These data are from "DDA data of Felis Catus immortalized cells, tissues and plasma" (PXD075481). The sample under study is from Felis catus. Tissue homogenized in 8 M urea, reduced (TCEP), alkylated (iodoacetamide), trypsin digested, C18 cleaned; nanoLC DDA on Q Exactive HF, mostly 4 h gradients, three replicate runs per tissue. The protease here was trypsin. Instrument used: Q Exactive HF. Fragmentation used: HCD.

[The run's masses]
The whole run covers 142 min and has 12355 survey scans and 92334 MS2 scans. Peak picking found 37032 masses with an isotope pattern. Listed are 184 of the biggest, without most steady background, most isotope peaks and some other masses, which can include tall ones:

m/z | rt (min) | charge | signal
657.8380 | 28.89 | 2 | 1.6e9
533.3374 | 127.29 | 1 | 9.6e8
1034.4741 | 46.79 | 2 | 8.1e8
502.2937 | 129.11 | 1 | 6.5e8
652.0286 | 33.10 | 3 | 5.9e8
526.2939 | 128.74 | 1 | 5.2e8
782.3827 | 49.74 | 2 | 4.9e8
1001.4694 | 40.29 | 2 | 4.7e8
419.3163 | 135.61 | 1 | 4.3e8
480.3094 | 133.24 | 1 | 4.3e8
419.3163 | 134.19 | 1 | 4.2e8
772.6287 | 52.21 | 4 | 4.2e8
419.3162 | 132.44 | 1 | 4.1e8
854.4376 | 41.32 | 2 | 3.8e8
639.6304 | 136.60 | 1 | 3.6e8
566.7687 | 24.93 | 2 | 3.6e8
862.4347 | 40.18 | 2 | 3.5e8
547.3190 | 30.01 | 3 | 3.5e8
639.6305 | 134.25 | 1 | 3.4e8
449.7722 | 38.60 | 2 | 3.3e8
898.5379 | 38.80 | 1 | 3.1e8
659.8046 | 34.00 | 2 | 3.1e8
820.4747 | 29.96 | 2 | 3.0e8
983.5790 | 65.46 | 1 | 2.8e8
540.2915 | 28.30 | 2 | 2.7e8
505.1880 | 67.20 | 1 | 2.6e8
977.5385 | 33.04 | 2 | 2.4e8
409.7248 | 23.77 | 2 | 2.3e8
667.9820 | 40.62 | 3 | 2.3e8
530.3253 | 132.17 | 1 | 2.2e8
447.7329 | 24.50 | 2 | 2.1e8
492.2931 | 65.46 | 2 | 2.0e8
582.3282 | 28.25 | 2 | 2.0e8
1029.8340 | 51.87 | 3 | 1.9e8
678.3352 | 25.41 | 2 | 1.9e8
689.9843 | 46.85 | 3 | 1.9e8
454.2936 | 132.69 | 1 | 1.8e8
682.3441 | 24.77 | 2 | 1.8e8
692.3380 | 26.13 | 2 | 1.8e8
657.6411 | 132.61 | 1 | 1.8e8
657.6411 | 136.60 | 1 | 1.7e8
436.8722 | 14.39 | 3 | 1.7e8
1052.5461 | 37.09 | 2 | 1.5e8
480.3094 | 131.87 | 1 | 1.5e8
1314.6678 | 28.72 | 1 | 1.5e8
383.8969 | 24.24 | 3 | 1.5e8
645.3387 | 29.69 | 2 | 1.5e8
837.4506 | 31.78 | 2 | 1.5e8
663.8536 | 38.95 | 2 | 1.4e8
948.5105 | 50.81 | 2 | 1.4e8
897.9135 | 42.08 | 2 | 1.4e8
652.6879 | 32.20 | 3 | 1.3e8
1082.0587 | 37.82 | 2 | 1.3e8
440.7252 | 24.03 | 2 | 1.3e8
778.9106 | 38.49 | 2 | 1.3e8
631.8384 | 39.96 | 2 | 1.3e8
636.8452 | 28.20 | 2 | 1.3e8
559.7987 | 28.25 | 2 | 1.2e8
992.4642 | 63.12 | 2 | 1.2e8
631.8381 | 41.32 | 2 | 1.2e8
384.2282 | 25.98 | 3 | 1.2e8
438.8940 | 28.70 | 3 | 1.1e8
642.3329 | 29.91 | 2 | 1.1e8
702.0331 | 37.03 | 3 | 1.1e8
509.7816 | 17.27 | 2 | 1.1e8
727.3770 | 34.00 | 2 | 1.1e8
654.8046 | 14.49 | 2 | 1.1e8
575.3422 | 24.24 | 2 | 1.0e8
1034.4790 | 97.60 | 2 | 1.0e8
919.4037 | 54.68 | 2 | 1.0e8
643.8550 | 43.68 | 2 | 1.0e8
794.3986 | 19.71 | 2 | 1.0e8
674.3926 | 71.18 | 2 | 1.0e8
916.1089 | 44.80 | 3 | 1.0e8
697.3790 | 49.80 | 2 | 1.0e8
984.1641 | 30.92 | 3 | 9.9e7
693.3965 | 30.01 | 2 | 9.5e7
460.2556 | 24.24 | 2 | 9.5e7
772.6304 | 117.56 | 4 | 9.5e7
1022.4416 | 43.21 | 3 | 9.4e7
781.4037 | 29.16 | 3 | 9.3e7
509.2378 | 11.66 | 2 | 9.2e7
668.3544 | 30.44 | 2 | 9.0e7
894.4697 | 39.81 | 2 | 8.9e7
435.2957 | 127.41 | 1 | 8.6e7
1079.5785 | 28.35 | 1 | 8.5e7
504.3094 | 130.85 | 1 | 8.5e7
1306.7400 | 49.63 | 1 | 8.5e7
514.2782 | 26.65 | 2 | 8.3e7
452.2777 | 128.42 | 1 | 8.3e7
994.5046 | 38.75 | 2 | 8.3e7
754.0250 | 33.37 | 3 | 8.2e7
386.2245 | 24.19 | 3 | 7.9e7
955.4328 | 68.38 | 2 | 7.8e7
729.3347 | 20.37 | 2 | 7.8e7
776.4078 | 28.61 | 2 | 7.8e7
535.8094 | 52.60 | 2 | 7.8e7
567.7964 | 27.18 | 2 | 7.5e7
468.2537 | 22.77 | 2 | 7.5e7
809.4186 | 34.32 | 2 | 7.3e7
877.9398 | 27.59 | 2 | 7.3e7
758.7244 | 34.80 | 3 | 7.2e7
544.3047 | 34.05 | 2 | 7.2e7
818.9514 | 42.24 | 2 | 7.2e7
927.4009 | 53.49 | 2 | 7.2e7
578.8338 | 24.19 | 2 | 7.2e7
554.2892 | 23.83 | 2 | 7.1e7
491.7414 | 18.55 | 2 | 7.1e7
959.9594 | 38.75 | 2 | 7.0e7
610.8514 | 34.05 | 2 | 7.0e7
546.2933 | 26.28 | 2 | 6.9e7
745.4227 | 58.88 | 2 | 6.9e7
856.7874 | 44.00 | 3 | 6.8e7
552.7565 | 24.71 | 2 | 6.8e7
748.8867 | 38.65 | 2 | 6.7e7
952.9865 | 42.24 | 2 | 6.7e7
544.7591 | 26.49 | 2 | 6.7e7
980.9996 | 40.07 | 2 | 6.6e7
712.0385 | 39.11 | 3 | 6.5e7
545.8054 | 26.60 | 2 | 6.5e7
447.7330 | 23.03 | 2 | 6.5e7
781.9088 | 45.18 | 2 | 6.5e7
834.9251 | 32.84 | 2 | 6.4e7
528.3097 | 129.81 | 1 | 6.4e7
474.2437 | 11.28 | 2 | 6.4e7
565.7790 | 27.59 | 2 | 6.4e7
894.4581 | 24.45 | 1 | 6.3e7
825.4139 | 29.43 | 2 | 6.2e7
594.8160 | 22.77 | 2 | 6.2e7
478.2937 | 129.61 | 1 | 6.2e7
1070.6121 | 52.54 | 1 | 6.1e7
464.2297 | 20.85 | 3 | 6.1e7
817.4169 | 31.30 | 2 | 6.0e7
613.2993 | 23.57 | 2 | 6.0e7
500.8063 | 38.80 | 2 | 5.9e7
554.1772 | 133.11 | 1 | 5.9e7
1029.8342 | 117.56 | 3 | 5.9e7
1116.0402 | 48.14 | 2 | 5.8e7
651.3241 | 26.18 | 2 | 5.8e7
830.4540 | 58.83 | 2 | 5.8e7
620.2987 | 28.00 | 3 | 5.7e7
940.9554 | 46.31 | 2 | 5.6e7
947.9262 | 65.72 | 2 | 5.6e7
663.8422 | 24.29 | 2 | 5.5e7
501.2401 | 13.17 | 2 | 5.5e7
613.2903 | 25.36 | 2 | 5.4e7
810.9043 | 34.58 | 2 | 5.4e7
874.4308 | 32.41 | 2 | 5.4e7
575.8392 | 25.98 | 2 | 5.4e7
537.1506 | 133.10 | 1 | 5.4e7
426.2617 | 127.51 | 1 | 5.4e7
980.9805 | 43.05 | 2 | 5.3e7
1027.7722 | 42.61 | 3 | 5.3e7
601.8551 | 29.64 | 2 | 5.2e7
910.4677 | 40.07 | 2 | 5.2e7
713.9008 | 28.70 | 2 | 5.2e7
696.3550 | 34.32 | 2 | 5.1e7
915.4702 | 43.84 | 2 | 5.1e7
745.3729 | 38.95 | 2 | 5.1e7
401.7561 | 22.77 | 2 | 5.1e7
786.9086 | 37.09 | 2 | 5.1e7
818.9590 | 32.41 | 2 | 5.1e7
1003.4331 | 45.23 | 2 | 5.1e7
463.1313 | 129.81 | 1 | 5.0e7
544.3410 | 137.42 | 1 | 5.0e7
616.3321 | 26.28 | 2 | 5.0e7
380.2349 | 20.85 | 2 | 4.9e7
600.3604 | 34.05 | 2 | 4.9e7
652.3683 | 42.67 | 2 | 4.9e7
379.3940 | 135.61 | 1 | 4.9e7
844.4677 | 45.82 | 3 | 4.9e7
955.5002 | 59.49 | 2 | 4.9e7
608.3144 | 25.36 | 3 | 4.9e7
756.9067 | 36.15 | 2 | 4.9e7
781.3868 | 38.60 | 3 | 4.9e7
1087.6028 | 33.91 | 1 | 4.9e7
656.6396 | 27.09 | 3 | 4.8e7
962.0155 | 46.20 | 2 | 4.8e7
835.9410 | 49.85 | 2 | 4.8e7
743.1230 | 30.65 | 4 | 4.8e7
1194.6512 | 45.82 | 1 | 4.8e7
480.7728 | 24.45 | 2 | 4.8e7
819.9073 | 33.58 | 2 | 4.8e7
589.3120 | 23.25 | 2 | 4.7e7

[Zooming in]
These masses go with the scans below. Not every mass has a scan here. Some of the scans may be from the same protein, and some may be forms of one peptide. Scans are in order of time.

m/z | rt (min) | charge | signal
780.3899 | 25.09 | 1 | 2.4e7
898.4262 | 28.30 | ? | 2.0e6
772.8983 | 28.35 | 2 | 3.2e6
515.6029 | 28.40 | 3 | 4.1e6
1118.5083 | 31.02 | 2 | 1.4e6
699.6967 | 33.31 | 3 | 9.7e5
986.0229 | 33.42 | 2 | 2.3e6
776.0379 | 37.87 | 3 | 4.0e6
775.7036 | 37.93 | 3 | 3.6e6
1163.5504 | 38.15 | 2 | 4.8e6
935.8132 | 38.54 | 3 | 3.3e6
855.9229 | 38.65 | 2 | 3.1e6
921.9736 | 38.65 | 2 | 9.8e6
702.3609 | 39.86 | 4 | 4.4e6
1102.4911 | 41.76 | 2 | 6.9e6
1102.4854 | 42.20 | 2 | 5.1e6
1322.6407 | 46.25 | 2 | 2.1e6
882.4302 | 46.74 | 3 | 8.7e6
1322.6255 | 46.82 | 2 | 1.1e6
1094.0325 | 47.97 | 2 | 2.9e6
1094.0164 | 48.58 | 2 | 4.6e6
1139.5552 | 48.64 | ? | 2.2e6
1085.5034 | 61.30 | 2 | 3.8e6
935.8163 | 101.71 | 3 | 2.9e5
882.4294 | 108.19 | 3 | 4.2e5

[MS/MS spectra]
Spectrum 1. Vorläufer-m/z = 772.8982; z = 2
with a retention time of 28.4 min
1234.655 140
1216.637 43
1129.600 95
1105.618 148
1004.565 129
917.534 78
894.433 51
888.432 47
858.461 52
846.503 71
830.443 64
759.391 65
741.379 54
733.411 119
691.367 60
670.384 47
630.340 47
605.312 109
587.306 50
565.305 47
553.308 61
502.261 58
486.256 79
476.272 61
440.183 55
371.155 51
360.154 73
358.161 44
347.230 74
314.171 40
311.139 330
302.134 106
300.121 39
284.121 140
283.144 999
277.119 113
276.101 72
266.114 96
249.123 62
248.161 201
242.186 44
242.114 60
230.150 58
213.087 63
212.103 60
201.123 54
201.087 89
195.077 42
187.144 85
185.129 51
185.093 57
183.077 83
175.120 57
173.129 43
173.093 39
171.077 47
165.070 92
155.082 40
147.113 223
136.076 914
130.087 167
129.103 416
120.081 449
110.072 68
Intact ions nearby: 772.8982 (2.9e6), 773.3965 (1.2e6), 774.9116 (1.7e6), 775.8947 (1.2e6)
Likeliest peptide: YFETSALKEEVTK
Match confidence: almost certain
Competing matches: n/a
Peak assignments: imm(F) = 120.081; y(1)-H2O = 129.103; y(1)-NH3 = 130.087; imm(Y) = 136.076; y(1) = 147.113; int VT-CO = 173.129; int AL = 185.129; int VT = 201.123; y(2)-H2O = 230.150; int LK = 242.186; y(2) = 248.161; int FE-CO = 249.123; int FE = 277.119; a(2) = 283.144; b(2) = 311.139; y(3) = 347.230; int EEV = 358.161; b(3) = 440.183; y(4) = 476.272; int KEEV = 486.256; y(10)++ = 553.308; y(5)-H2O = 587.306; y(5) = 605.312; y(12)++ = 691.367; y(6) = 733.411; y(7) = 846.503; y(8) = 917.534; y(9) = 1004.565; y(10) = 1105.618; y(11)-H2O = 1216.637; y(11) = 1234.655

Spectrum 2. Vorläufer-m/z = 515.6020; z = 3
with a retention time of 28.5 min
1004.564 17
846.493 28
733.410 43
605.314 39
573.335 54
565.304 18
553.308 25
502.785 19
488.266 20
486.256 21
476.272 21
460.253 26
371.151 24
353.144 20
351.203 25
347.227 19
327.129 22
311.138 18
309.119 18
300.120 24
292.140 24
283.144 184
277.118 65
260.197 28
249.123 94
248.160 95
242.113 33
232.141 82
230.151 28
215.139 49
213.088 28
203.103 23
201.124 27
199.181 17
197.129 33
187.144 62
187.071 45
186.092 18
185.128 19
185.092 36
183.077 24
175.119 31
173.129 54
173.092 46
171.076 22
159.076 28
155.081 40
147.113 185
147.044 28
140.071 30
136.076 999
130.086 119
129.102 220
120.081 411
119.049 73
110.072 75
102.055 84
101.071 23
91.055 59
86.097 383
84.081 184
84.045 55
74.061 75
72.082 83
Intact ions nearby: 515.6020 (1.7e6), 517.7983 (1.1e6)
The same neutral mass as scan 1, at another charge and at about the same time. Shared peaks include that scan's y(2), y(3), y(4), y(5), y(6), y(7), y(9) and y(10)++.
Likeliest peptide: YFETSALKEEVTK
Match confidence: almost certain
Competing matches: n/a
Peak assignments: imm(V) = 72.082; y(1)++ = 74.061; imm(E-H2O) = 84.045; imm(K-NH3) = 84.081; imm(L/I) = 86.097; imm(E) = 102.055; imm(F) = 120.081; y(1)-H2O = 129.102; y(1)-NH3 = 130.086; imm(Y) = 136.076; y(1) = 147.113; int SA = 159.076; int VT-CO = 173.129; int AL = 185.128; int VT = 201.124; y(2)-H2O = 230.151; y(2) = 248.160; int FE-CO = 249.123; int FE = 277.118; a(2) = 283.144; b(2) = 311.138; y(3) = 347.227; y(4) = 476.272; int KEEV = 486.256; y(9)++ = 502.785; y(10)++ = 553.308; y(5) = 605.314; y(6) = 733.410; y(7) = 846.493; y(9) = 1004.564

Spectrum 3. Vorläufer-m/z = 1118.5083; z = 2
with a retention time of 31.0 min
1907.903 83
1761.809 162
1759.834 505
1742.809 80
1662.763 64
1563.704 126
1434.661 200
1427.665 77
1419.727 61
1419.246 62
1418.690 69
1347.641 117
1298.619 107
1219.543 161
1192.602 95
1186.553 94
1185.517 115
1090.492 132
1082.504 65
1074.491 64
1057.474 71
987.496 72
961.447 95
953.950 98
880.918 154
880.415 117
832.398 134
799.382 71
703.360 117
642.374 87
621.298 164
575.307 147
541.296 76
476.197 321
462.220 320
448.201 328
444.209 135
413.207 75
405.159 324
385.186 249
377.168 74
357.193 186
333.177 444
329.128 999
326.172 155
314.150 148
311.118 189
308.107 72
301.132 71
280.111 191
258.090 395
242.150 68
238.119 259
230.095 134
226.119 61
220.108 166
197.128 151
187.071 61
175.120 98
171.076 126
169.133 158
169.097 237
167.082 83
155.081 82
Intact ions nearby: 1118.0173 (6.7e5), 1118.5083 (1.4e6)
Likeliest peptide: APC(+57.02)FPVESKEEEEQIEGEK isolated at M+1
Match confidence: almost certain
Competing matches: n/a
Peak assignments: b(2) = 169.097; int PV-CO = 169.133; int EG = 187.071; int PV = 197.128; int PC(+57.02)-CO = 230.095; int QI = 242.150; int PC(+57.02) = 258.090; int C(+57.02)F-CO = 280.111; a(3) = 301.132; int C(+57.02)F = 308.107; b(3)-H2O = 311.118; int PVE = 326.172; b(3) = 329.128; y(3) = 333.177; int PC(+57.02)F = 405.159; int PVES = 413.207; y(4)-H2O = 444.209; a(4) = 448.201; y(4) = 462.220; b(4) = 476.197; int PVESK = 541.296; y(5) = 575.307; y(6) = 703.360; y(15)++ = 880.415; y(15)++ isotope = 880.918; y(16)++ = 953.950; y(8) = 961.447; y(9) = 1090.492; y(10) = 1219.543; y(11) = 1347.641; y(12) = 1434.661; y(13) = 1563.704; y(14) = 1662.763; y(15)-NH3 = 1742.809; y(15) = 1759.834

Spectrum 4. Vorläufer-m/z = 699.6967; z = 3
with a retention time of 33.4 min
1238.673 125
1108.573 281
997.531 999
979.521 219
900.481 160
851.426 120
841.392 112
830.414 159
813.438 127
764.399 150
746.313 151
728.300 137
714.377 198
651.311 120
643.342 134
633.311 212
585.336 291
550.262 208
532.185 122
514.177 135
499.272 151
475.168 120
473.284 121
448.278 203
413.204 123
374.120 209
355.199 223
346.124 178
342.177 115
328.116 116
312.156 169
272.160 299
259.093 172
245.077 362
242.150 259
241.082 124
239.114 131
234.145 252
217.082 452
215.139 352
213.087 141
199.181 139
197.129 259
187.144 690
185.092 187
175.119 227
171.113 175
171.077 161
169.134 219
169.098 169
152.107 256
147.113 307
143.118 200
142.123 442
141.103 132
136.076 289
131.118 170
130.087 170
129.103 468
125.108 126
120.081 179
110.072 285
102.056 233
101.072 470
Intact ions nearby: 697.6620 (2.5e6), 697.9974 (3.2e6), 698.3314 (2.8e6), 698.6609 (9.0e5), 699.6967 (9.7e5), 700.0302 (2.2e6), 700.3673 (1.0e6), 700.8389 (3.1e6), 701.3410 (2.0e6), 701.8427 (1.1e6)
Likeliest peptide: LTDEETGIIQPSVEHTLSK
Match confidence: almost certain
Competing matches: n/a
Peak assignments: imm(Q) = 101.072; imm(E) = 102.056; imm(H) = 110.072; y(1)-H2O = 129.103; y(1)-NH3 = 130.087; y(1) = 147.113; a(2) = 187.144; b(2)-H2O = 197.129; b(2) = 215.139; y(2) = 234.145; int TGI = 272.160; b(3)-H2O = 312.156; int TDE-H2O = 328.116; int TDE = 346.124; int DEE = 374.120; int PSVE = 413.204; y(4) = 448.278; int TDEE = 475.168; y(9)++ = 499.272; int PSVEH = 550.262; y(5) = 585.336; int PSVEHT = 651.311; y(6) = 714.377; b(7) = 746.313; b(8)-H2O = 841.392; y(8) = 900.481; y(9)-H2O = 979.521; y(9) = 997.531; y(10)-NH3 = 1108.573; y(11) = 1238.673

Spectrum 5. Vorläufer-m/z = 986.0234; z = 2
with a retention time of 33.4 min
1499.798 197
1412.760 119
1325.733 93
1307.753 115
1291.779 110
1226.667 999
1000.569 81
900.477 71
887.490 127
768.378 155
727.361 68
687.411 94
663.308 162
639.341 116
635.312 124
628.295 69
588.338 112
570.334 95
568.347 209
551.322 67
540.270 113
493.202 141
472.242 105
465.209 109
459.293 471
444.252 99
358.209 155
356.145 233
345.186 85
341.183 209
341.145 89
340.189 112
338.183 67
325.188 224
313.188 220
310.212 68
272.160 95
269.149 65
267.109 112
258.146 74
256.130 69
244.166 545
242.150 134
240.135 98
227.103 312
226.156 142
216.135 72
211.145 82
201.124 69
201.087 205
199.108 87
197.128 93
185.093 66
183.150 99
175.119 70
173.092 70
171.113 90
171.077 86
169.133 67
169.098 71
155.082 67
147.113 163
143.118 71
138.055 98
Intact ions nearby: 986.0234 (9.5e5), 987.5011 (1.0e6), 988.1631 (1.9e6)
Likeliest peptide: AETGLSSVPEIAEVEPSKK
Match confidence: almost certain
Competing matches: n/a
Peak assignments: y(1) = 147.113; a(2) = 173.092; b(2) = 201.087; int GLS-H2O = 240.135; int GLS = 258.146; int TGL = 272.160; int PSK = 313.188; int PEI = 340.189; b(4)-H2O = 341.145; y(4) = 459.293; b(5) = 472.242; int PEIAE = 540.270; y(5) = 588.338; b(7)-H2O = 628.295; int PEIAEV = 639.341; y(6) = 687.411; b(8)-H2O = 727.361; y(8) = 887.490; y(9) = 1000.569; y(11) = 1226.667; y(12) = 1325.733; y(13) = 1412.760; y(14) = 1499.798

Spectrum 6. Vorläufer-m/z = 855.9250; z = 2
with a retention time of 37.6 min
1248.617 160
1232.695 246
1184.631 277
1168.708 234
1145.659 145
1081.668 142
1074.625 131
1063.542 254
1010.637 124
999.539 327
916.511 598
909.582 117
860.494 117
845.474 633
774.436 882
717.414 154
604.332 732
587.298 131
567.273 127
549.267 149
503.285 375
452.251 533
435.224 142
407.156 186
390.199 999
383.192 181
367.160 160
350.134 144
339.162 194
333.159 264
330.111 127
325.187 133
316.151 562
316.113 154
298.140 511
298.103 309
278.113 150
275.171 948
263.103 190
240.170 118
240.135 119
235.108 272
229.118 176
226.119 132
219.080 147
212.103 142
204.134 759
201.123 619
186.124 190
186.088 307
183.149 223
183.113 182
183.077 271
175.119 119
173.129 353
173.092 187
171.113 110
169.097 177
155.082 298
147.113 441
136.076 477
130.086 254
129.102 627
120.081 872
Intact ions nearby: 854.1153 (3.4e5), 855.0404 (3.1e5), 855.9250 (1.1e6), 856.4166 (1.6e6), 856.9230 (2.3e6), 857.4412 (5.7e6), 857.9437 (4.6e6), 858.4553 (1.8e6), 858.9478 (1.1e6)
Likeliest peptide: ISDFGQM(+15.99)AAGLTIDAGK
Match confidence: almost certain
Competing matches: n/a
Peak assignments: imm(F) = 120.081; y(1)-H2O = 129.102; y(1)-NH3 = 130.086; y(1) = 147.113; int GL = 171.113; a(2) = 173.129; b(2)-H2O = 183.113; int GQ = 186.088; y(2)-H2O = 186.124; b(2) = 201.123; y(2) = 204.134; int M(+15.99)A = 219.080; int ID = 229.118; int DF-CO = 235.108; int DF = 263.103; y(3) = 275.171; b(3)-H2O = 298.140; b(3) = 316.151; int FGQ = 333.159; int SDF = 350.134; y(4) = 390.199; int SDFG = 407.156; y(5) = 503.285; y(6)-NH3 = 587.298; y(6) = 604.332; y(7) = 717.414; y(8) = 774.436; y(9) = 845.474; y(10) = 916.511; y(11) = 1063.542; y(13)-CH4SO = 1184.631; y(13) = 1248.617

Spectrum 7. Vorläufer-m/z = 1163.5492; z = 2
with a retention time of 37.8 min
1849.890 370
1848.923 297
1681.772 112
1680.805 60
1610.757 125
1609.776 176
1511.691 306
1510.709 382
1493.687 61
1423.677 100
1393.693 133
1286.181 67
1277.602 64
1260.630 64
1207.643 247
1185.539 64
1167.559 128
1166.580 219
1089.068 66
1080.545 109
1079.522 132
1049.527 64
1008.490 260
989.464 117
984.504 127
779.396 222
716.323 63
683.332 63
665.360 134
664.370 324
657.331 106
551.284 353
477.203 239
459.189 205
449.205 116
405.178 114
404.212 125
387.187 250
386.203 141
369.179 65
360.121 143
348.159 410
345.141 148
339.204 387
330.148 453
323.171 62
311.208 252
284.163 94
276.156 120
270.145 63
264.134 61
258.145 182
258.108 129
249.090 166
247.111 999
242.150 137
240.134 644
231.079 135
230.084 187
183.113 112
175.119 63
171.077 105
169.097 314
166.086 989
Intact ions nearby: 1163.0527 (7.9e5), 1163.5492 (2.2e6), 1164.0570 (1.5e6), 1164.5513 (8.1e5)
Likeliest peptide: VM(+15.99)TEPAAVSEQSATQDLFQEK isolated at M+1
Match confidence: almost certain
Competing matches: n/a
Peak assignments: int PA = 169.097; b(2)-CH4SO = 183.113; int M(+15.99)T-H2O = 231.079; int PAA = 240.134; int AAV = 242.150; b(2) = 247.111; int M(+15.99)T = 249.090; int EQ = 258.108; y(2)-H2O = 258.145; y(2) = 276.156; b(3)-CH4SO = 284.163; b(3)-H2O = 330.148; int PAAV = 339.204; int SEQ = 345.141; b(3) = 348.159; int EPAA = 369.179; y(3)-H2O = 386.203; y(3)-NH3 = 387.187; y(3) = 404.212; int FQE = 405.178; a(4) = 449.205; b(4)-H2O = 459.189; b(4) = 477.203; y(4) = 551.284; y(5) = 664.370; b(7) = 716.323; y(6) = 779.396; y(18)++ = 989.464; y(8) = 1008.490; y(9) = 1079.522; y(10) = 1166.580; y(11)-NH3 = 1277.602; y(12) = 1423.677; y(13)-NH3 = 1493.687; y(13) = 1510.709; y(14) = 1609.776; y(15) = 1680.805; y(17) = 1848.923

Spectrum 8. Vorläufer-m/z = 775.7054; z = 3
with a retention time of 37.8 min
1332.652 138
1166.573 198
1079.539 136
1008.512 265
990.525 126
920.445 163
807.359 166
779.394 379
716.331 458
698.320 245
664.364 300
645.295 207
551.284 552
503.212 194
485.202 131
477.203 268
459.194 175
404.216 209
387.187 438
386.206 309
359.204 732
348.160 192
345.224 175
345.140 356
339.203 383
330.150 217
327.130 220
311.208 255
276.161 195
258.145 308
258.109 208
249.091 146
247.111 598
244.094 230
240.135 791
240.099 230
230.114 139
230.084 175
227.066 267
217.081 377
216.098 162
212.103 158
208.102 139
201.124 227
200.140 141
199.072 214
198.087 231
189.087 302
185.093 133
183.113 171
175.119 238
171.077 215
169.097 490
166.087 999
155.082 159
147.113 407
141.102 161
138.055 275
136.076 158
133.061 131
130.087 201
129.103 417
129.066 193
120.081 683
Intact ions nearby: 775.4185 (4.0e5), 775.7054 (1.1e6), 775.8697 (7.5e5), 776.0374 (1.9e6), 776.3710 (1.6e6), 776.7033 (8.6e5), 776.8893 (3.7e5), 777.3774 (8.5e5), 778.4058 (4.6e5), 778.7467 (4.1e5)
Likeliest peptide: VM(+15.99)TEPAAVSEQSATQDLFQEK
Match confidence: almost certain
Competing matches: n/a
Peak assignments: imm(F) = 120.081; y(1)-H2O = 129.103; y(1)-NH3 = 130.087; y(1) = 147.113; b(2)-CH4SO = 183.113; int PAA = 240.135; b(2) = 247.111; y(2)-H2O = 258.145; int SEQ-H2O = 327.130; b(3)-H2O = 330.150; int PAAV = 339.203; int SEQ = 345.140; b(3) = 348.160; y(3)-H2O = 386.206; y(3)-NH3 = 387.187; y(3) = 404.216; b(4)-H2O = 459.194; b(4) = 477.203; y(4) = 551.284; b(6) = 645.295; y(5) = 664.364; b(7)-H2O = 698.320; b(7) = 716.331; y(6) = 779.394; y(8) = 1008.512; y(9) = 1079.539; y(10) = 1166.573

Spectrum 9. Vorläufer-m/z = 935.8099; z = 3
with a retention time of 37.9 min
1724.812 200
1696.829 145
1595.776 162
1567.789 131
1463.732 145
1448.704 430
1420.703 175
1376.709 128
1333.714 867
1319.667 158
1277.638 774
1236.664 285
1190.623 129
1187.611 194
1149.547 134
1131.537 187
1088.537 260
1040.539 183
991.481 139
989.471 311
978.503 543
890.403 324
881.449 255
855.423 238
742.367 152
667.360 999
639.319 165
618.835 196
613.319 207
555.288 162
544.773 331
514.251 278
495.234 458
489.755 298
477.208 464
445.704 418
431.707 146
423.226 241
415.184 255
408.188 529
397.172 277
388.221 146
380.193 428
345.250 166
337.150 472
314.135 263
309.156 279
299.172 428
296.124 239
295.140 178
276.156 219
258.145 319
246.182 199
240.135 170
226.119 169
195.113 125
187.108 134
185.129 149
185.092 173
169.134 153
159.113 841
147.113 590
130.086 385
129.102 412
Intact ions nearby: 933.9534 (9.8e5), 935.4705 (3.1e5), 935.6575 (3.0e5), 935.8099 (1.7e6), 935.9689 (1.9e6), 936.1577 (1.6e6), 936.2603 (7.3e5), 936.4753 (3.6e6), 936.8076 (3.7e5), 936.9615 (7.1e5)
Likeliest peptide: SVPSETVVEESSAGLPPVTDENHVVVK
Match confidence: highly likely
Competing matches: n/a
Peak assignments: y(1)-H2O = 129.102; y(1)-NH3 = 130.086; y(1) = 147.113; a(2) = 159.113; b(2) = 187.108; y(2) = 246.182; int PSE-H2O = 296.124; int PSE = 314.135; y(3) = 345.250; int PSET = 415.184; int PSETV = 514.251; int PSETVV = 613.319; y(11)++ = 618.835; y(12)++ = 667.360; y(9) = 1040.539; y(11) = 1236.664; y(12) = 1333.714

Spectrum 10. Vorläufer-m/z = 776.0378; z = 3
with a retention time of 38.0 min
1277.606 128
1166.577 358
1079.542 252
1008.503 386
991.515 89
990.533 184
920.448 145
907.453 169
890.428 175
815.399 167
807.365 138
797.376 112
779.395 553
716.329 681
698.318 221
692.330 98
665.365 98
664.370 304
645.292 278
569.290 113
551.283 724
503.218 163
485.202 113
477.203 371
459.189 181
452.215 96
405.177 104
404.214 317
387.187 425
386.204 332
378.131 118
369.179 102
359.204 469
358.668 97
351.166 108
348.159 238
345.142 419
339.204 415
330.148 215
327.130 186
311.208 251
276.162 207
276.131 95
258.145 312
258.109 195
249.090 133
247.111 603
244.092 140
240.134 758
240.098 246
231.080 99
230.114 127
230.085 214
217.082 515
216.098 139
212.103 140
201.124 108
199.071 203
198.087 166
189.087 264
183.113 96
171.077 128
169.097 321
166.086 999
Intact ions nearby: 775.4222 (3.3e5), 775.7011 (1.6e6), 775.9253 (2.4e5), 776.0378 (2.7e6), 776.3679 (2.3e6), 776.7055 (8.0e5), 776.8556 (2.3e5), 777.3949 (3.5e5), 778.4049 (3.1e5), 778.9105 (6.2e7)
Likeliest peptide: VM(+15.99)TEPAAVSEQSATQDLFQEK isolated at M+1
Match confidence: highly likely
Competing matches: n/a
Peak assignments: int PA = 169.097; b(2)-CH4SO = 183.113; int SE-CO = 189.087; int QS-H2O = 198.087; int SE-H2O = 199.071; int TQ-H2O = 212.103; int QS = 216.098; int SE = 217.082; int TQ = 230.114; int M(+15.99)T-H2O = 231.080; int EQ-H2O = 240.098; int PAA = 240.134; int QD = 244.092; b(2) = 247.111; int M(+15.99)T = 249.090; int EQ = 258.109; y(2)-H2O = 258.145; int SEQ-H2O = 327.130; b(3)-H2O = 330.148; int PAAV = 339.204; int SEQ = 345.142; b(3) = 348.159; int EPAA = 369.179; int M(+15.99)TE = 378.131; y(3)-H2O = 386.204; y(3)-NH3 = 387.187; y(3) = 404.214; int FQE = 405.177; b(4)-H2O = 459.189; b(4) = 477.203; y(4) = 551.283; b(6) = 645.292; y(5) = 664.370; b(7)-H2O = 698.318; b(7) = 716.329; y(6) = 779.395; b(8) = 815.399; y(7)-NH3 = 890.428; y(7) = 907.453; y(8) = 1008.503; y(9) = 1079.542; y(10) = 1166.577; y(11)-NH3 = 1277.606

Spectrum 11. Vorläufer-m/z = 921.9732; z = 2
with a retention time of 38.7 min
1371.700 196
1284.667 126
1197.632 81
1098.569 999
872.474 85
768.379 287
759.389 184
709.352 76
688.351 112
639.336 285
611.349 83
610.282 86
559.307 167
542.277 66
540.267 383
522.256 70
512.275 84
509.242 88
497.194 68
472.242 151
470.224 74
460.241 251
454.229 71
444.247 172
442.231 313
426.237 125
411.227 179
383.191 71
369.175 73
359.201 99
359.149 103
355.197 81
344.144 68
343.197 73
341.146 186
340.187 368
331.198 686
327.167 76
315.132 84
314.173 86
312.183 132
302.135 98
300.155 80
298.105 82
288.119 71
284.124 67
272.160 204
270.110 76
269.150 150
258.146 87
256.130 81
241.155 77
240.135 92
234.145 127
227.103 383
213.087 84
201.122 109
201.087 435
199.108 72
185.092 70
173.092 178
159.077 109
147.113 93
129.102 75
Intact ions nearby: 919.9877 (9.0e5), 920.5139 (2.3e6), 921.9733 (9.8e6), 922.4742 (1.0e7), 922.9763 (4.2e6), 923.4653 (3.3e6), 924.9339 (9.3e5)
Relative to scan 5, the neutral mass is about 128.10 Da lighter. Shared peaks include that scan's b(2), b(5) and y(1). Shifted by that mass: that scan's y(4) to 331.198 (y(3) here), y(5) to 460.241 (y(4) here), y(6) to 559.307 (y(5) here), y(8) to 759.389 (y(7) here), y(9) to 872.474 (y(8) here).
Likeliest peptide: AETGLSSVPEIAEVEPSK
Match confidence: almost certain
Competing matches: n/a
Peak assignments: y(1)-H2O = 129.102; y(1) = 147.113; int TG = 159.077; a(2) = 173.092; int PS = 185.092; int PE-CO = 199.108; b(2) = 201.087; int LS = 201.122; int PE = 227.103; y(2) = 234.145; int GLS-H2O = 240.135; int GLS = 258.146; int ETG-H2O = 270.110; int TGL = 272.160; b(3)-H2O = 284.124; int ETG = 288.119; int AEV = 300.155; b(3) = 302.135; y(3)-NH3 = 314.173; y(3) = 331.198; int PEI = 340.187; b(4)-H2O = 341.146; int PEIA = 411.227; y(4)-H2O = 442.231; a(5) = 444.247; b(5)-H2O = 454.229; y(4) = 460.241; b(5) = 472.242; int PEIAE = 540.267; y(5) = 559.307; int PEIAEV = 639.336; y(6) = 688.351; y(7) = 759.389; y(8) = 872.474; y(10) = 1098.569; y(11) = 1197.632; y(12) = 1284.667; y(13) = 1371.700

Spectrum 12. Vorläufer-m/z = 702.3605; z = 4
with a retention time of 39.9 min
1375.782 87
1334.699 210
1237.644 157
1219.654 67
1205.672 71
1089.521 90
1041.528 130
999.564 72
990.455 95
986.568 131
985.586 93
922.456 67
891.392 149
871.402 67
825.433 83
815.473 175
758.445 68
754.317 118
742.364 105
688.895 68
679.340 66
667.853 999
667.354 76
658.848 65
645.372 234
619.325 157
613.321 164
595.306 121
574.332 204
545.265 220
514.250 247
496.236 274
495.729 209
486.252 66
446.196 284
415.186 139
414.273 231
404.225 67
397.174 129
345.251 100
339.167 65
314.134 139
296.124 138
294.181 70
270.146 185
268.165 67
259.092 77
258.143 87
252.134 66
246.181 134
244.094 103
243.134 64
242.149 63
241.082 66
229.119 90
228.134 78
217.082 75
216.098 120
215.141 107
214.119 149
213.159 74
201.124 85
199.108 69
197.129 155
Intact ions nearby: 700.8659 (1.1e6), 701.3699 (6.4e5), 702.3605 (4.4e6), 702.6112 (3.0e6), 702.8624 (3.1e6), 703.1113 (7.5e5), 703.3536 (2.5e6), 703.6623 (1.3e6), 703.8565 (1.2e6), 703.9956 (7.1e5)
Relative to scan 9, this peptide measures about 1.01 Da heavier. Shared peaks include scan 9's y(2) and y(3). Shifted by that mass, divided by the ion's charge: scan 9's y(9) to 1041.528, y(11) to 1237.644, y(11)++ to 619.325, y(12) to 1334.699, y(12)++ to 667.853.
Likeliest peptide: SVPSETVVEESSAGLPPVTDEN(+0.98)HVVVK
Match confidence: about even
Competing matches: n/a
Peak assignments: int SAG = 216.098; int AGL = 242.149; y(2) = 246.181; int GLP = 268.165; int PPV = 294.181; int PSE-H2O = 296.124; int PSE = 314.134; y(3) = 345.251; y(7)-H2O++ = 404.225; int PSET = 415.186; int PSETV = 514.250; int PSETVV = 613.321; y(11)++ = 619.325; y(12)-H2O++ = 658.848; y(12)++ = 667.853; y(8)-H2O = 922.456; y(9) = 1041.528; y(11) = 1237.644; y(12) = 1334.699

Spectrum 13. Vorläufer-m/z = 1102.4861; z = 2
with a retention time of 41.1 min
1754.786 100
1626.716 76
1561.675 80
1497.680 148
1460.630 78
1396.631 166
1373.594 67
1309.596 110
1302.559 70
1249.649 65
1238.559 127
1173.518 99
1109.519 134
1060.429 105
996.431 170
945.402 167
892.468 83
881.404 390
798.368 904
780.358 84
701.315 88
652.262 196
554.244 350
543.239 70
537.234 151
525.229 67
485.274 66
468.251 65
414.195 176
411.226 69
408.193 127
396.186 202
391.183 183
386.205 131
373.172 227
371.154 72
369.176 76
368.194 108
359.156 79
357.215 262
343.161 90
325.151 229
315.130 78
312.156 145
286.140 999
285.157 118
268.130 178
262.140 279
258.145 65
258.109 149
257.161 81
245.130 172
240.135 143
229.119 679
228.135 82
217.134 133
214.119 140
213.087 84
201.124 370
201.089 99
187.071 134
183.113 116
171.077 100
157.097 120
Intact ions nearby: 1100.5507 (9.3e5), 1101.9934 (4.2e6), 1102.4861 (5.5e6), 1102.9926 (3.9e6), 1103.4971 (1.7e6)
Likeliest peptide: VEGVGAETSAELDM(+15.99)PFYEDK isolated at M+1
Match confidence: almost certain
Competing matches: n/a
Peak assignments: int GV = 157.097; int EG = 187.071; int AE = 201.089; a(2) = 201.124; int GVG = 214.119; int PF-CO = 217.134; int VGA = 228.135; b(2) = 229.119; int PF = 245.130; int GAE = 258.109; a(3) = 258.145; y(2) = 262.140; b(3)-H2O = 268.130; int GVGA = 285.157; b(3) = 286.140; int EGVG = 343.161; int GAET = 359.156; y(3)-H2O = 373.172; y(3) = 391.183; int PFY = 408.193; int PFYE = 537.234; y(4) = 554.244; int PFYED = 652.262; y(5) = 701.315; y(6)-H2O = 780.358; y(6) = 798.368; y(7)-CH4SO = 881.404; y(7) = 945.402; y(8)-CH4SO = 996.431; y(8) = 1060.429; y(9)-CH4SO = 1109.519; y(9) = 1173.518; y(10)-CH4SO = 1238.559; y(10) = 1302.559; y(11)-CH4SO = 1309.596; y(11) = 1373.594; y(12)-CH4SO = 1396.631; y(12) = 1460.630; y(13)-CH4SO = 1497.680; y(13) = 1561.675; y(14)-CH4SO = 1626.716; y(16)-CH4SO = 1754.786

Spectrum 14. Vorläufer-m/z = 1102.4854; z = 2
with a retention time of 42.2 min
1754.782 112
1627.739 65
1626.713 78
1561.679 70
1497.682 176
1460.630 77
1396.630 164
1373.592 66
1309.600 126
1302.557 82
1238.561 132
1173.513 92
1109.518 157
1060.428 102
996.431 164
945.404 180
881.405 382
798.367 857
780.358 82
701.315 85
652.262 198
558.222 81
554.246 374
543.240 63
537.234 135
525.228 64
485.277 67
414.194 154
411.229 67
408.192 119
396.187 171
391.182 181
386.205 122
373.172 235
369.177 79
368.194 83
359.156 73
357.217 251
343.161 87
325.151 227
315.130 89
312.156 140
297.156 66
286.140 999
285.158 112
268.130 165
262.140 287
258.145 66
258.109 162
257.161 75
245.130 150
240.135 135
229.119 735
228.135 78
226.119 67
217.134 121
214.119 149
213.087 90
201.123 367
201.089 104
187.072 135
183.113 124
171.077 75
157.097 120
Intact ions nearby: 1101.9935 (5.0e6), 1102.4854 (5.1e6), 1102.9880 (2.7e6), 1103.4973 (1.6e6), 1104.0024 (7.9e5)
Likeliest peptide: VEGVGAETSAELDM(+15.99)PFYEDK isolated at M+1
Match confidence: almost certain
Competing matches: n/a
Peak assignments: int GV = 157.097; int EG = 187.072; int AE = 201.089; a(2) = 201.123; int GVG = 214.119; int PF-CO = 217.134; int VGA = 228.135; b(2) = 229.119; int PF = 245.130; int GAE = 258.109; a(3) = 258.145; y(2) = 262.140; b(3)-H2O = 268.130; int GVGA = 285.158; b(3) = 286.140; int EGVG = 343.161; int GAET = 359.156; y(3)-H2O = 373.172; y(3) = 391.182; int PFY = 408.192; int PFYE = 537.234; y(4) = 554.246; int PFYED = 652.262; y(5) = 701.315; y(6)-H2O = 780.358; y(6) = 798.367; y(7)-CH4SO = 881.405; y(7) = 945.404; y(8)-CH4SO = 996.431; y(8) = 1060.428; y(9)-CH4SO = 1109.518; y(9) = 1173.513; y(10)-CH4SO = 1238.561; y(10) = 1302.557; y(11)-CH4SO = 1309.600; y(11) = 1373.592; y(12)-CH4SO = 1396.630; y(12) = 1460.630; y(13)-CH4SO = 1497.682; y(13) = 1561.679; y(14)-CH4SO = 1626.713; y(16)-CH4SO = 1754.782

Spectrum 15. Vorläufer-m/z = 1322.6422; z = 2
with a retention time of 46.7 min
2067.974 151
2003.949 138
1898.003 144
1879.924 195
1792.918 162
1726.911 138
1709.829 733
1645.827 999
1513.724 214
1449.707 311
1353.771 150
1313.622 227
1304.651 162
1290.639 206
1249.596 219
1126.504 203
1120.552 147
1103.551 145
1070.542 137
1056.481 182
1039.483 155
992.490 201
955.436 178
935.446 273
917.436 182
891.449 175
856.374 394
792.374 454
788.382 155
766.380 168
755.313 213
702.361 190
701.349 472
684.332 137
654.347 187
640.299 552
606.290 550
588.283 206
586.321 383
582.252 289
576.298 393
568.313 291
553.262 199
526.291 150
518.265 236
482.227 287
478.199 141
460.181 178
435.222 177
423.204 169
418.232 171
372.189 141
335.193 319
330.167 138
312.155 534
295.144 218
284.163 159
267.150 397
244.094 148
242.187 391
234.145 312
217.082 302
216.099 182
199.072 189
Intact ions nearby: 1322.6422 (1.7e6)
Likeliest peptide: DTLKQDSFPVSLEQTVTDSAM(+15.99)TSK
Match confidence: almost certain
Competing matches: n/a
Peak assignments: b(2)-H2O = 199.072; int QD-CO = 216.099; b(2) = 217.082; y(2) = 234.145; int LK = 242.187; int QD = 244.094; int PVS = 284.163; b(3)-H2O = 312.155; b(3) = 330.167; y(3) = 335.193; int KQD = 372.189; y(4)-CH4SO = 418.232; y(4) = 482.227; int PVSLE = 526.291; y(5) = 553.262; b(5)-H2O = 568.313; y(6)-CH4SO = 576.298; b(5) = 586.321; y(6) = 640.299; int PVSLEQ = 654.347; b(6) = 701.349; y(7) = 755.313; b(7) = 788.382; y(8)-CH4SO = 792.374; y(8) = 856.374; y(9)-CH4SO = 891.449; b(8)-H2O = 917.436; b(8) = 935.446; y(9) = 955.436; y(10)-CH4SO = 992.490; y(10) = 1056.481; y(11)-CH4SO = 1120.552; b(23)++ = 1249.596; p-CH4SO++ = 1290.639; p-H2O++ = 1313.622; y(14)-CH4SO = 1449.707; y(14) = 1513.724; y(16)-CH4SO = 1645.827; y(16) = 1709.829; y(18)-CH4SO = 1879.924

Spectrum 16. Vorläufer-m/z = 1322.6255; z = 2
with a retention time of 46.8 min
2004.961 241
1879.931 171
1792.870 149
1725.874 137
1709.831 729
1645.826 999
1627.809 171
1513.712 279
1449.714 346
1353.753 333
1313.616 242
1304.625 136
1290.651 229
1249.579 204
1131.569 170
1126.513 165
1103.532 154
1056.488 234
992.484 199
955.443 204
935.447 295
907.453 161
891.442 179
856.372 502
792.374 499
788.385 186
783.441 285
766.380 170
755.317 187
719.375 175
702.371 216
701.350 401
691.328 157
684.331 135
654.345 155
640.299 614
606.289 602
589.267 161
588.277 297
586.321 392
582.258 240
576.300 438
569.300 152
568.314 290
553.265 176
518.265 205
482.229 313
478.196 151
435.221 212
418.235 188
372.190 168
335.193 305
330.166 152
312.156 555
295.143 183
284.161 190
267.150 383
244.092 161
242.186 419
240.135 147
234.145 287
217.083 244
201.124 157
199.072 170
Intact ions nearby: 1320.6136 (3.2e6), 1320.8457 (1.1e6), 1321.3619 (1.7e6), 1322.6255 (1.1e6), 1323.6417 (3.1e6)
Same precursor as scan 15 and at about the same time. Shared peaks include that scan's y(5), y(6), y(7), y(8), y(9), y(10), y(14) and y(16).
Likeliest peptide: DTLKQDSFPVSLEQTVTDSAM(+15.99)TSK
Match confidence: almost certain
Competing matches: n/a
Peak assignments: b(2)-H2O = 199.072; int SL = 201.124; b(2) = 217.083; y(2) = 234.145; int LK = 242.186; int QD = 244.092; int PVS = 284.161; b(3)-H2O = 312.156; b(3) = 330.166; y(3) = 335.193; int KQD = 372.190; int QDSF = 478.196; y(4) = 482.229; y(5) = 553.265; b(5)-H2O = 568.314; b(5)-NH3 = 569.300; y(6)-CH4SO = 576.300; b(5) = 586.321; y(6) = 640.299; int PVSLEQ = 654.345; y(7)-CH4SO = 691.328; b(6) = 701.350; y(7) = 755.317; b(7) = 788.385; y(8)-CH4SO = 792.374; y(8) = 856.372; y(9)-CH4SO = 891.442; a(8) = 907.453; b(8) = 935.447; y(9) = 955.443; y(10)-CH4SO = 992.484; y(10) = 1056.488; b(10) = 1131.569; b(23)++ = 1249.579; y(14)-CH4SO = 1449.714; y(14) = 1513.712; y(16)-CH4SO = 1645.826; y(16) = 1709.831; y(18)-CH4SO = 1879.931; b(18) = 2004.961

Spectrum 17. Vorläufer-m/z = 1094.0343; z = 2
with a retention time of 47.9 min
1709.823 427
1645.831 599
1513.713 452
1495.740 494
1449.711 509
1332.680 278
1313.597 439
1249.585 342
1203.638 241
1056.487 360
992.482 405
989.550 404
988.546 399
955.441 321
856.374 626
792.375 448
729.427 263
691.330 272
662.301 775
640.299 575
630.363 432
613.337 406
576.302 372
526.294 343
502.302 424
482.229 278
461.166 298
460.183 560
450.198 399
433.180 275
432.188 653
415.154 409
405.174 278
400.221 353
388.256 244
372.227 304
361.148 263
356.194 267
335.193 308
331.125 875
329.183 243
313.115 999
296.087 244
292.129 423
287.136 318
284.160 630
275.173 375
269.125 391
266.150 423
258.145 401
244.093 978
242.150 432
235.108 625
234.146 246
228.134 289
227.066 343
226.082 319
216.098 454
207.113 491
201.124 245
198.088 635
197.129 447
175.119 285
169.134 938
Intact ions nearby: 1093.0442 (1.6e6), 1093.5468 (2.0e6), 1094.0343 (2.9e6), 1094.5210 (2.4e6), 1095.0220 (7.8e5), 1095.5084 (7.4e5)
Relative to scan 16, this peptide measures about 457.18 Da lighter. Recurring here: scan 16's y(3), y(4), y(6), y(8), y(9), y(10), y(14) and y(16).
Likeliest peptide: QDSFPVSLEQTVTDSAM(+15.99)TSK
Match confidence: highly likely
Competing matches: n/a
Peak assignments: a(2) = 216.098; b(2)-H2O = 226.082; b(2)-NH3 = 227.066; y(2) = 234.146; b(2) = 244.093; int PVS-H2O = 266.150; int PVS = 284.160; b(3)-H2O = 313.115; int QTV = 329.183; b(3) = 331.125; y(3) = 335.193; b(4)-H2O = 460.183; b(4)-NH3 = 461.166; y(4) = 482.229; y(6)-CH4SO = 576.302; y(6) = 640.299; y(7)-CH4SO = 691.330; y(8)-CH4SO = 792.375; y(8) = 856.374; y(9) = 955.441; y(10) = 1056.487; y(12) = 1313.597; y(14)-CH4SO = 1449.711; y(14) = 1513.713; y(16)-CH4SO = 1645.831; y(16) = 1709.823
Likely co-fragmented peptide: YAGSALQYEDVSTAVQNLQK, charge 2, m/z 1093.04; its peaks: b(2) = 235.108; y(2) = 275.173; b(3) = 292.129; y(3) = 388.256; b(5) = 450.198; y(4) = 502.302; y(5) = 630.363; y(6) = 729.427; y(9) = 988.546

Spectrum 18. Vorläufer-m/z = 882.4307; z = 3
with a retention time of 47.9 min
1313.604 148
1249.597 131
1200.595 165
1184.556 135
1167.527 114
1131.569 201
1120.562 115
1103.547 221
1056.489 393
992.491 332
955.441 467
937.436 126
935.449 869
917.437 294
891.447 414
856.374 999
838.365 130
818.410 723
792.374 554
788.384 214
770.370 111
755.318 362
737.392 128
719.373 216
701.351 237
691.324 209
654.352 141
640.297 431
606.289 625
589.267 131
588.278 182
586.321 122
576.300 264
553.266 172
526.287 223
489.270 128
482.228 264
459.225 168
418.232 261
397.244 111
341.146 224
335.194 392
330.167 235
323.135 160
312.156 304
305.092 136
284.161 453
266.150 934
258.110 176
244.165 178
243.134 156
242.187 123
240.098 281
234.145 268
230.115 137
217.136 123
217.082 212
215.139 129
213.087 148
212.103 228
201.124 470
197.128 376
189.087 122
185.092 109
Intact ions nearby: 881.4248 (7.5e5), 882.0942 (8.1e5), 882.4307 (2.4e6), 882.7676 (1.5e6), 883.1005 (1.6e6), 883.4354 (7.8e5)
Likeliest peptide: DTLKQDSFPVSLEQTVTDSAM(+15.99)TSK isolated at M+1
Match confidence: almost certain
Competing matches: n/a
Peak assignments: a(2) = 189.087; int PV = 197.128; int SL = 201.124; int QT-H2O = 212.103; int TL = 215.139; b(2) = 217.082; int QT = 230.115; y(2) = 234.145; int EQ-H2O = 240.098; int LK = 242.187; int LE = 243.134; int EQ = 258.110; int PVS-H2O = 266.150; int PVS = 284.161; b(3)-H2O = 312.156; b(3) = 330.167; y(3) = 335.194; int PVSL = 397.244; y(4)-CH4SO = 418.232; b(8)-H2O++ = 459.225; y(4) = 482.228; y(5)-CH4SO = 489.270; int PVSLE = 526.287; y(5) = 553.266; y(6)-CH4SO = 576.300; b(5) = 586.321; y(6) = 640.297; int PVSLEQ = 654.352; y(7)-CH4SO = 691.324; b(6) = 701.351; y(7) = 755.318; b(7)-H2O = 770.370; b(7) = 788.384; y(8)-CH4SO = 792.374; y(8)-H2O = 838.365; y(8) = 856.374; y(9)-CH4SO = 891.447; b(8)-H2O = 917.437; b(8) = 935.449; y(9)-H2O = 937.436; y(9) = 955.441; y(10)-CH4SO = 992.491; y(10) = 1056.489; b(10) = 1131.569; y(11)-NH3 = 1167.527; y(11) = 1184.556; b(11)-H2O = 1200.595; b(23)++ = 1249.597; y(12) = 1313.604

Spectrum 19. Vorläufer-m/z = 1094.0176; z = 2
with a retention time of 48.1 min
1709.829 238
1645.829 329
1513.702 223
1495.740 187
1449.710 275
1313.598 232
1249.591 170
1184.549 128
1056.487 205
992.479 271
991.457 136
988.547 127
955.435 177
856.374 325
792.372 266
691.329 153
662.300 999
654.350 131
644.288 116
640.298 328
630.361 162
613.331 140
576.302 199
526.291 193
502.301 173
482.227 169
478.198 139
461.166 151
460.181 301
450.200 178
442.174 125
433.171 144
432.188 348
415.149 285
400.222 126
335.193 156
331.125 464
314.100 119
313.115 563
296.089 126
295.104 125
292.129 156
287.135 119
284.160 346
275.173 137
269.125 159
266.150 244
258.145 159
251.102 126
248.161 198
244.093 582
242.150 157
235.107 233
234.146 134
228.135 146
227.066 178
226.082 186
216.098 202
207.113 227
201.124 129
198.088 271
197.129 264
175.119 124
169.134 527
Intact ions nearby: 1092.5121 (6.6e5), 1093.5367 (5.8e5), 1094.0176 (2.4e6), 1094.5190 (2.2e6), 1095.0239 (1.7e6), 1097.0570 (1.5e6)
Same precursor as scan 17 and at about the same time. Shared peaks include that scan's y(4), y(6), y(8), y(9), y(10), y(12), y(14) and y(16).
Likeliest peptide: QDSFPVSLEQTVTDSAM(+15.99)TSK
Match confidence: almost certain
Competing matches: n/a
Peak assignments: a(2) = 216.098; b(2)-H2O = 226.082; b(2)-NH3 = 227.066; y(2) = 234.146; b(2) = 244.093; int PVS-H2O = 266.150; int PVS = 284.160; b(3)-H2O = 313.115; b(3)-NH3 = 314.100; b(3) = 331.125; y(3) = 335.193; b(4)-H2O = 460.181; b(4)-NH3 = 461.166; b(4) = 478.198; y(4) = 482.227; int PVSLE = 526.291; y(6)-CH4SO = 576.302; y(6) = 640.298; int PVSLEQ = 654.350; y(7)-CH4SO = 691.329; y(8)-CH4SO = 792.372; y(8) = 856.374; y(9) = 955.435; y(10) = 1056.487; y(11) = 1184.549; y(12)-CH4SO = 1249.591; y(12) = 1313.598; y(14)-CH4SO = 1449.710; y(14) = 1513.702; y(16)-CH4SO = 1645.829; y(16) = 1709.829
Likely co-fragmented peptide: YAGSALQYEDVSTAVQNLQK, charge 2, m/z 1093.04; its peaks: b(2) = 235.107; y(2) = 275.173; b(3) = 292.129; b(5) = 450.200; y(4) = 502.301; y(5) = 630.361; y(9) = 988.547

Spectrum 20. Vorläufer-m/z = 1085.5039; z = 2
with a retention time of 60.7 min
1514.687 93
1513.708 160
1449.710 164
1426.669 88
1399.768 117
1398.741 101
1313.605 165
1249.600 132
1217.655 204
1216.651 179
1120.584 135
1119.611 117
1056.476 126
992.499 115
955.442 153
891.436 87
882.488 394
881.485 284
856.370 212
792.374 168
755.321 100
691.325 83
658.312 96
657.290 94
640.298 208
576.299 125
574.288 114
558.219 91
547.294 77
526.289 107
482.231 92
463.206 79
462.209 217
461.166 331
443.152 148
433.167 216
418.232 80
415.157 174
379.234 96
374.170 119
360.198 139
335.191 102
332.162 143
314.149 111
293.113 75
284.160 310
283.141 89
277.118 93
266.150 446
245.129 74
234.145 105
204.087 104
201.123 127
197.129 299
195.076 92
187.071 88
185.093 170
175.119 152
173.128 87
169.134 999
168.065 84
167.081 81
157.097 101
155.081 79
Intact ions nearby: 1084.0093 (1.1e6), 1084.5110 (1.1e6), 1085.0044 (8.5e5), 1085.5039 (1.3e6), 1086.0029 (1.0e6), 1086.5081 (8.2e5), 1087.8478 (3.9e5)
Against scan 19, the neutral mass is about 17.03 Da lighter. The peaks in common include that scan's y(3), y(4), y(6), y(8), y(9), y(10), y(12) and y(14). Shifted by that mass: that scan's b(4) to 461.166.
Likeliest peptide: (-17.03)-QDSFPVSLEQTVTDSAM(+15.99)TSK
Match confidence: almost certain
Competing matches: n/a
Peak assignments: y(2) = 234.145; int PVS-H2O = 266.150; int PVS = 284.160; int SFP-H2O = 314.149; int SFP = 332.162; y(3) = 335.191; y(4)-CH4SO = 418.232; b(4)-H2O = 443.152; b(4) = 461.166; y(4) = 482.231; int PVSLE = 526.289; b(5) = 558.219; y(6)-CH4SO = 576.299; y(6) = 640.298; b(6) = 657.290; y(7)-CH4SO = 691.325; y(7) = 755.321; y(8)-CH4SO = 792.374; y(8) = 856.370; y(9)-CH4SO = 891.436; y(9) = 955.442; y(10) = 1056.476; y(12) = 1313.605; y(13) = 1426.669; y(14)-CH4SO = 1449.710; y(14) = 1513.708

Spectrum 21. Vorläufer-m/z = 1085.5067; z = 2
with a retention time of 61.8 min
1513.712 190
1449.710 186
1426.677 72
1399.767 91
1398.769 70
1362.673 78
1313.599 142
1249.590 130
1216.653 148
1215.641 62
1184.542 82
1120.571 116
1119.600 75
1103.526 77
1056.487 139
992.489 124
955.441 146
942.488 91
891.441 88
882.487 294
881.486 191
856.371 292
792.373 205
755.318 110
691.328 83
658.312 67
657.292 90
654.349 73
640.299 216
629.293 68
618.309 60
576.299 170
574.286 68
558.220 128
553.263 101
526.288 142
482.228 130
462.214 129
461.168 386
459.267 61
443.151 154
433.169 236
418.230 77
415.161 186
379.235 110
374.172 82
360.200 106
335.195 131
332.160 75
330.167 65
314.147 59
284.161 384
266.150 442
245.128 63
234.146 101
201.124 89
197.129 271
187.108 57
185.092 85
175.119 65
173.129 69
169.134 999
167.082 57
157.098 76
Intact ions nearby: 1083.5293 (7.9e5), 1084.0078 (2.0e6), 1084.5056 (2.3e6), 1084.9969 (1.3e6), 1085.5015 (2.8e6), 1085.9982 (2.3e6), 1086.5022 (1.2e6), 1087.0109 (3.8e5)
Same precursor as scan 20. Recurring here: that scan's y(6), y(7), y(8), y(9), y(10), y(12), y(13) and y(14).
Likeliest peptide: (-17.03)-QDSFPVSLEQTVTDSAM(+15.99)TSK
Match confidence: almost certain
Competing matches: n/a
Peak assignments: y(2) = 234.146; int PVS-H2O = 266.150; int PVS = 284.161; int SLE = 330.167; int SFP = 332.160; y(3) = 335.195; y(4)-CH4SO = 418.230; a(4) = 433.169; b(4)-H2O = 443.151; b(4) = 461.168; y(4) = 482.228; int PVSLE = 526.288; y(5) = 553.263; b(5) = 558.220; y(6)-CH4SO = 576.299; a(6) = 629.293; y(6) = 640.299; int PVSLEQ = 654.349; b(6) = 657.292; y(7)-CH4SO = 691.328; y(7) = 755.318; y(8)-CH4SO = 792.373; y(8) = 856.371; y(9)-CH4SO = 891.441; y(9) = 955.441; y(10)-CH4SO = 992.489; y(10) = 1056.487; y(11) = 1184.542; y(12)-CH4SO = 1249.590; y(12) = 1313.599; y(13)-CH4SO = 1362.673; y(13) = 1426.677; y(14)-CH4SO = 1449.710; y(14) = 1513.712

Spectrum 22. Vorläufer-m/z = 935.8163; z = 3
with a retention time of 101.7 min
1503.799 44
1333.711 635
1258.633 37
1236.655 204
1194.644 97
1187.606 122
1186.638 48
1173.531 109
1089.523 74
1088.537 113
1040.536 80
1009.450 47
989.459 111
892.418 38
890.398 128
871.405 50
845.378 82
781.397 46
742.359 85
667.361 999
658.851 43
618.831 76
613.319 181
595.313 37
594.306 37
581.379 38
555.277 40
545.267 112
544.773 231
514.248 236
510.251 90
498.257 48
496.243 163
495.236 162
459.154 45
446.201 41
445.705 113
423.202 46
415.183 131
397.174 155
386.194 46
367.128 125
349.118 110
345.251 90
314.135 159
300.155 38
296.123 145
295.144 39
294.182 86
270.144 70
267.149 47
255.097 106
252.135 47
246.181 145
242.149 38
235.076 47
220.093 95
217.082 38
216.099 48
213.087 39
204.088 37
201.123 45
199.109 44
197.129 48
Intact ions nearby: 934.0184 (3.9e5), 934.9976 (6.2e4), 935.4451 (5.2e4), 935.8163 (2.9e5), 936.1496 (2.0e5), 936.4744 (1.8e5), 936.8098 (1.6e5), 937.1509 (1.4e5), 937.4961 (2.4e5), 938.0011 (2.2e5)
Same precursor as scan 9, but 64 min later. The peaks in common include that scan's y(2), y(3), y(9), y(11), y(11)++, y(12) and y(12)++.
Likeliest peptide: SVPSETVVEESSAGLPPVTDENHVVVK
Match confidence: highly likely
Competing matches: n/a
Peak assignments: int SAG = 216.099; int AGL = 242.149; y(2) = 246.181; int PPV = 294.182; int PSE-H2O = 296.123; int PSE = 314.135; y(3) = 345.251; int PSET = 415.183; int PPVTD = 510.251; int PSETV = 514.248; y(5) = 581.379; int PSETVV = 613.319; y(11)++ = 618.831; y(12)-NH3++ = 658.851; y(12)++ = 667.361; b(8)-H2O = 781.397; y(9) = 1040.536; y(11) = 1236.655; y(12) = 1333.711; y(14) = 1503.799

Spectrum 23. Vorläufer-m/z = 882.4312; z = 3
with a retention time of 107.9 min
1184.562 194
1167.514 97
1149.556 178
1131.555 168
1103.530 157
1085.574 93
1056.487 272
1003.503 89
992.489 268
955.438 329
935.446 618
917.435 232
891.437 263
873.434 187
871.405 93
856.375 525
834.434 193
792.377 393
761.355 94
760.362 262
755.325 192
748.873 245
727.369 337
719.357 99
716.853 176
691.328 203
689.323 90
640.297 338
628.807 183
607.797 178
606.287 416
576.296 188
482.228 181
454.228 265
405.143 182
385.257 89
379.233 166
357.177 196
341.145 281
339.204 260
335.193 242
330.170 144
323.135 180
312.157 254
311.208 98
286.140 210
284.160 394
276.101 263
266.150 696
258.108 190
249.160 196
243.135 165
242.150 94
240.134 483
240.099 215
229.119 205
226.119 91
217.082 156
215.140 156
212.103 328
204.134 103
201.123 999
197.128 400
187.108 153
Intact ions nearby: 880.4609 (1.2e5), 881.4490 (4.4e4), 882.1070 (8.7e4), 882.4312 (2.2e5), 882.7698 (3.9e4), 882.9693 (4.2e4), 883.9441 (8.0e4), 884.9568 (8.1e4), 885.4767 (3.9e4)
Likeliest peptide: DTLKQDSFPVSLEQTVTDSAM(+15.99)TSK isolated at M+1
Match confidence: almost certain
Competing matches: n/a
Peak assignments: b(2) = 217.082; int PVS-H2O = 266.150; int PVS = 284.160; b(3)-H2O = 312.157; b(3) = 330.170; y(3) = 335.193; y(4) = 482.228; y(6)-CH4SO = 576.296; y(6) = 640.297; y(7)-CH4SO = 691.328; y(7) = 755.325; y(8)-CH4SO = 792.377; y(8) = 856.375; y(9)-CH4SO = 891.437; b(8)-H2O = 917.435; b(8) = 935.446; y(9) = 955.438; y(10)-CH4SO = 992.489; y(10) = 1056.487; y(21)-NH3++ = 1149.556; y(11)-NH3 = 1167.514

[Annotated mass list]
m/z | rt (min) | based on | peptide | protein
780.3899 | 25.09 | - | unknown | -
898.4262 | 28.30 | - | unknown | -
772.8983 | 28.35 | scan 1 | YFETSALKEEVTK | MAP2
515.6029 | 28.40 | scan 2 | YFETSALKEEVTK | MAP2
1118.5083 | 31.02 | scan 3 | APC(+57.02)FPVESKEEEEQIEGEK isolated at M+1 | MAP2
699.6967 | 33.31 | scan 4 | LTDEETGIIQPSVEHTLSK | MAP2
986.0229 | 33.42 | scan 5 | AETGLSSVPEIAEVEPSKK | MAP2
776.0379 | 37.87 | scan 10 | VM(+15.99)TEPAAVSEQSATQDLFQEK isolated at M+1 | MAP2
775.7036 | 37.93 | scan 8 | VM(+15.99)TEPAAVSEQSATQDLFQEK | MAP2
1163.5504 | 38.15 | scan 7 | VM(+15.99)TEPAAVSEQSATQDLFQEK isolated at M+1 | MAP2
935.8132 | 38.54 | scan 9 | SVPSETVVEESSAGLPPVTDENHVVVK | MAP2
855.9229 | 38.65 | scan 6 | ISDFGQM(+15.99)AAGLTIDAGK | MAP2
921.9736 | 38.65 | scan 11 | AETGLSSVPEIAEVEPSK | MAP2
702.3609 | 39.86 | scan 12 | SVPSETVVEESSAGLPPVTDEN(+0.98)HVVVK (uncertain) | MAP2, if the peptide is right
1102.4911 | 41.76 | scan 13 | VEGVGAETSAELDM(+15.99)PFYEDK isolated at M+1 | MAP2
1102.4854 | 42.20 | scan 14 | VEGVGAETSAELDM(+15.99)PFYEDK isolated at M+1 | MAP2
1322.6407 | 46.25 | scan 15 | DTLKQDSFPVSLEQTVTDSAM(+15.99)TSK | MAP2
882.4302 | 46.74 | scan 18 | DTLKQDSFPVSLEQTVTDSAM(+15.99)TSK isolated at M+1 | MAP2
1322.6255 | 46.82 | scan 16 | DTLKQDSFPVSLEQTVTDSAM(+15.99)TSK | MAP2
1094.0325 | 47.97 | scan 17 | QDSFPVSLEQTVTDSAM(+15.99)TSK | MAP2
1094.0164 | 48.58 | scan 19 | QDSFPVSLEQTVTDSAM(+15.99)TSK | MAP2
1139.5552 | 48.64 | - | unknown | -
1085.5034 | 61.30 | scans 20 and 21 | (-17.03)-QDSFPVSLEQTVTDSAM(+15.99)TSK | MAP2
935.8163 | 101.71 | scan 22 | SVPSETVVEESSAGLPPVTDENHVVVK | MAP2
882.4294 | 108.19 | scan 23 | DTLKQDSFPVSLEQTVTDSAM(+15.99)TSK isolated at M+1 | MAP2

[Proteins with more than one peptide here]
- Scans 1, 2, 3, 4, 5, 6, 7, 8, 9, 10, 11, 13, 14, 15, 16, 17, 18, 19, 20, 21, 22 and 23: 11 peptides of Microtubule-associated protein (MAP2, A0ABI7YUH5). These scans cover residues 628-646, 657-680, 685-705, 713-732, 738-750, 922-940, 1000-1026, 1185-1203 and 1224-1240 of its 2001 residues. Scan 12 may belong here too.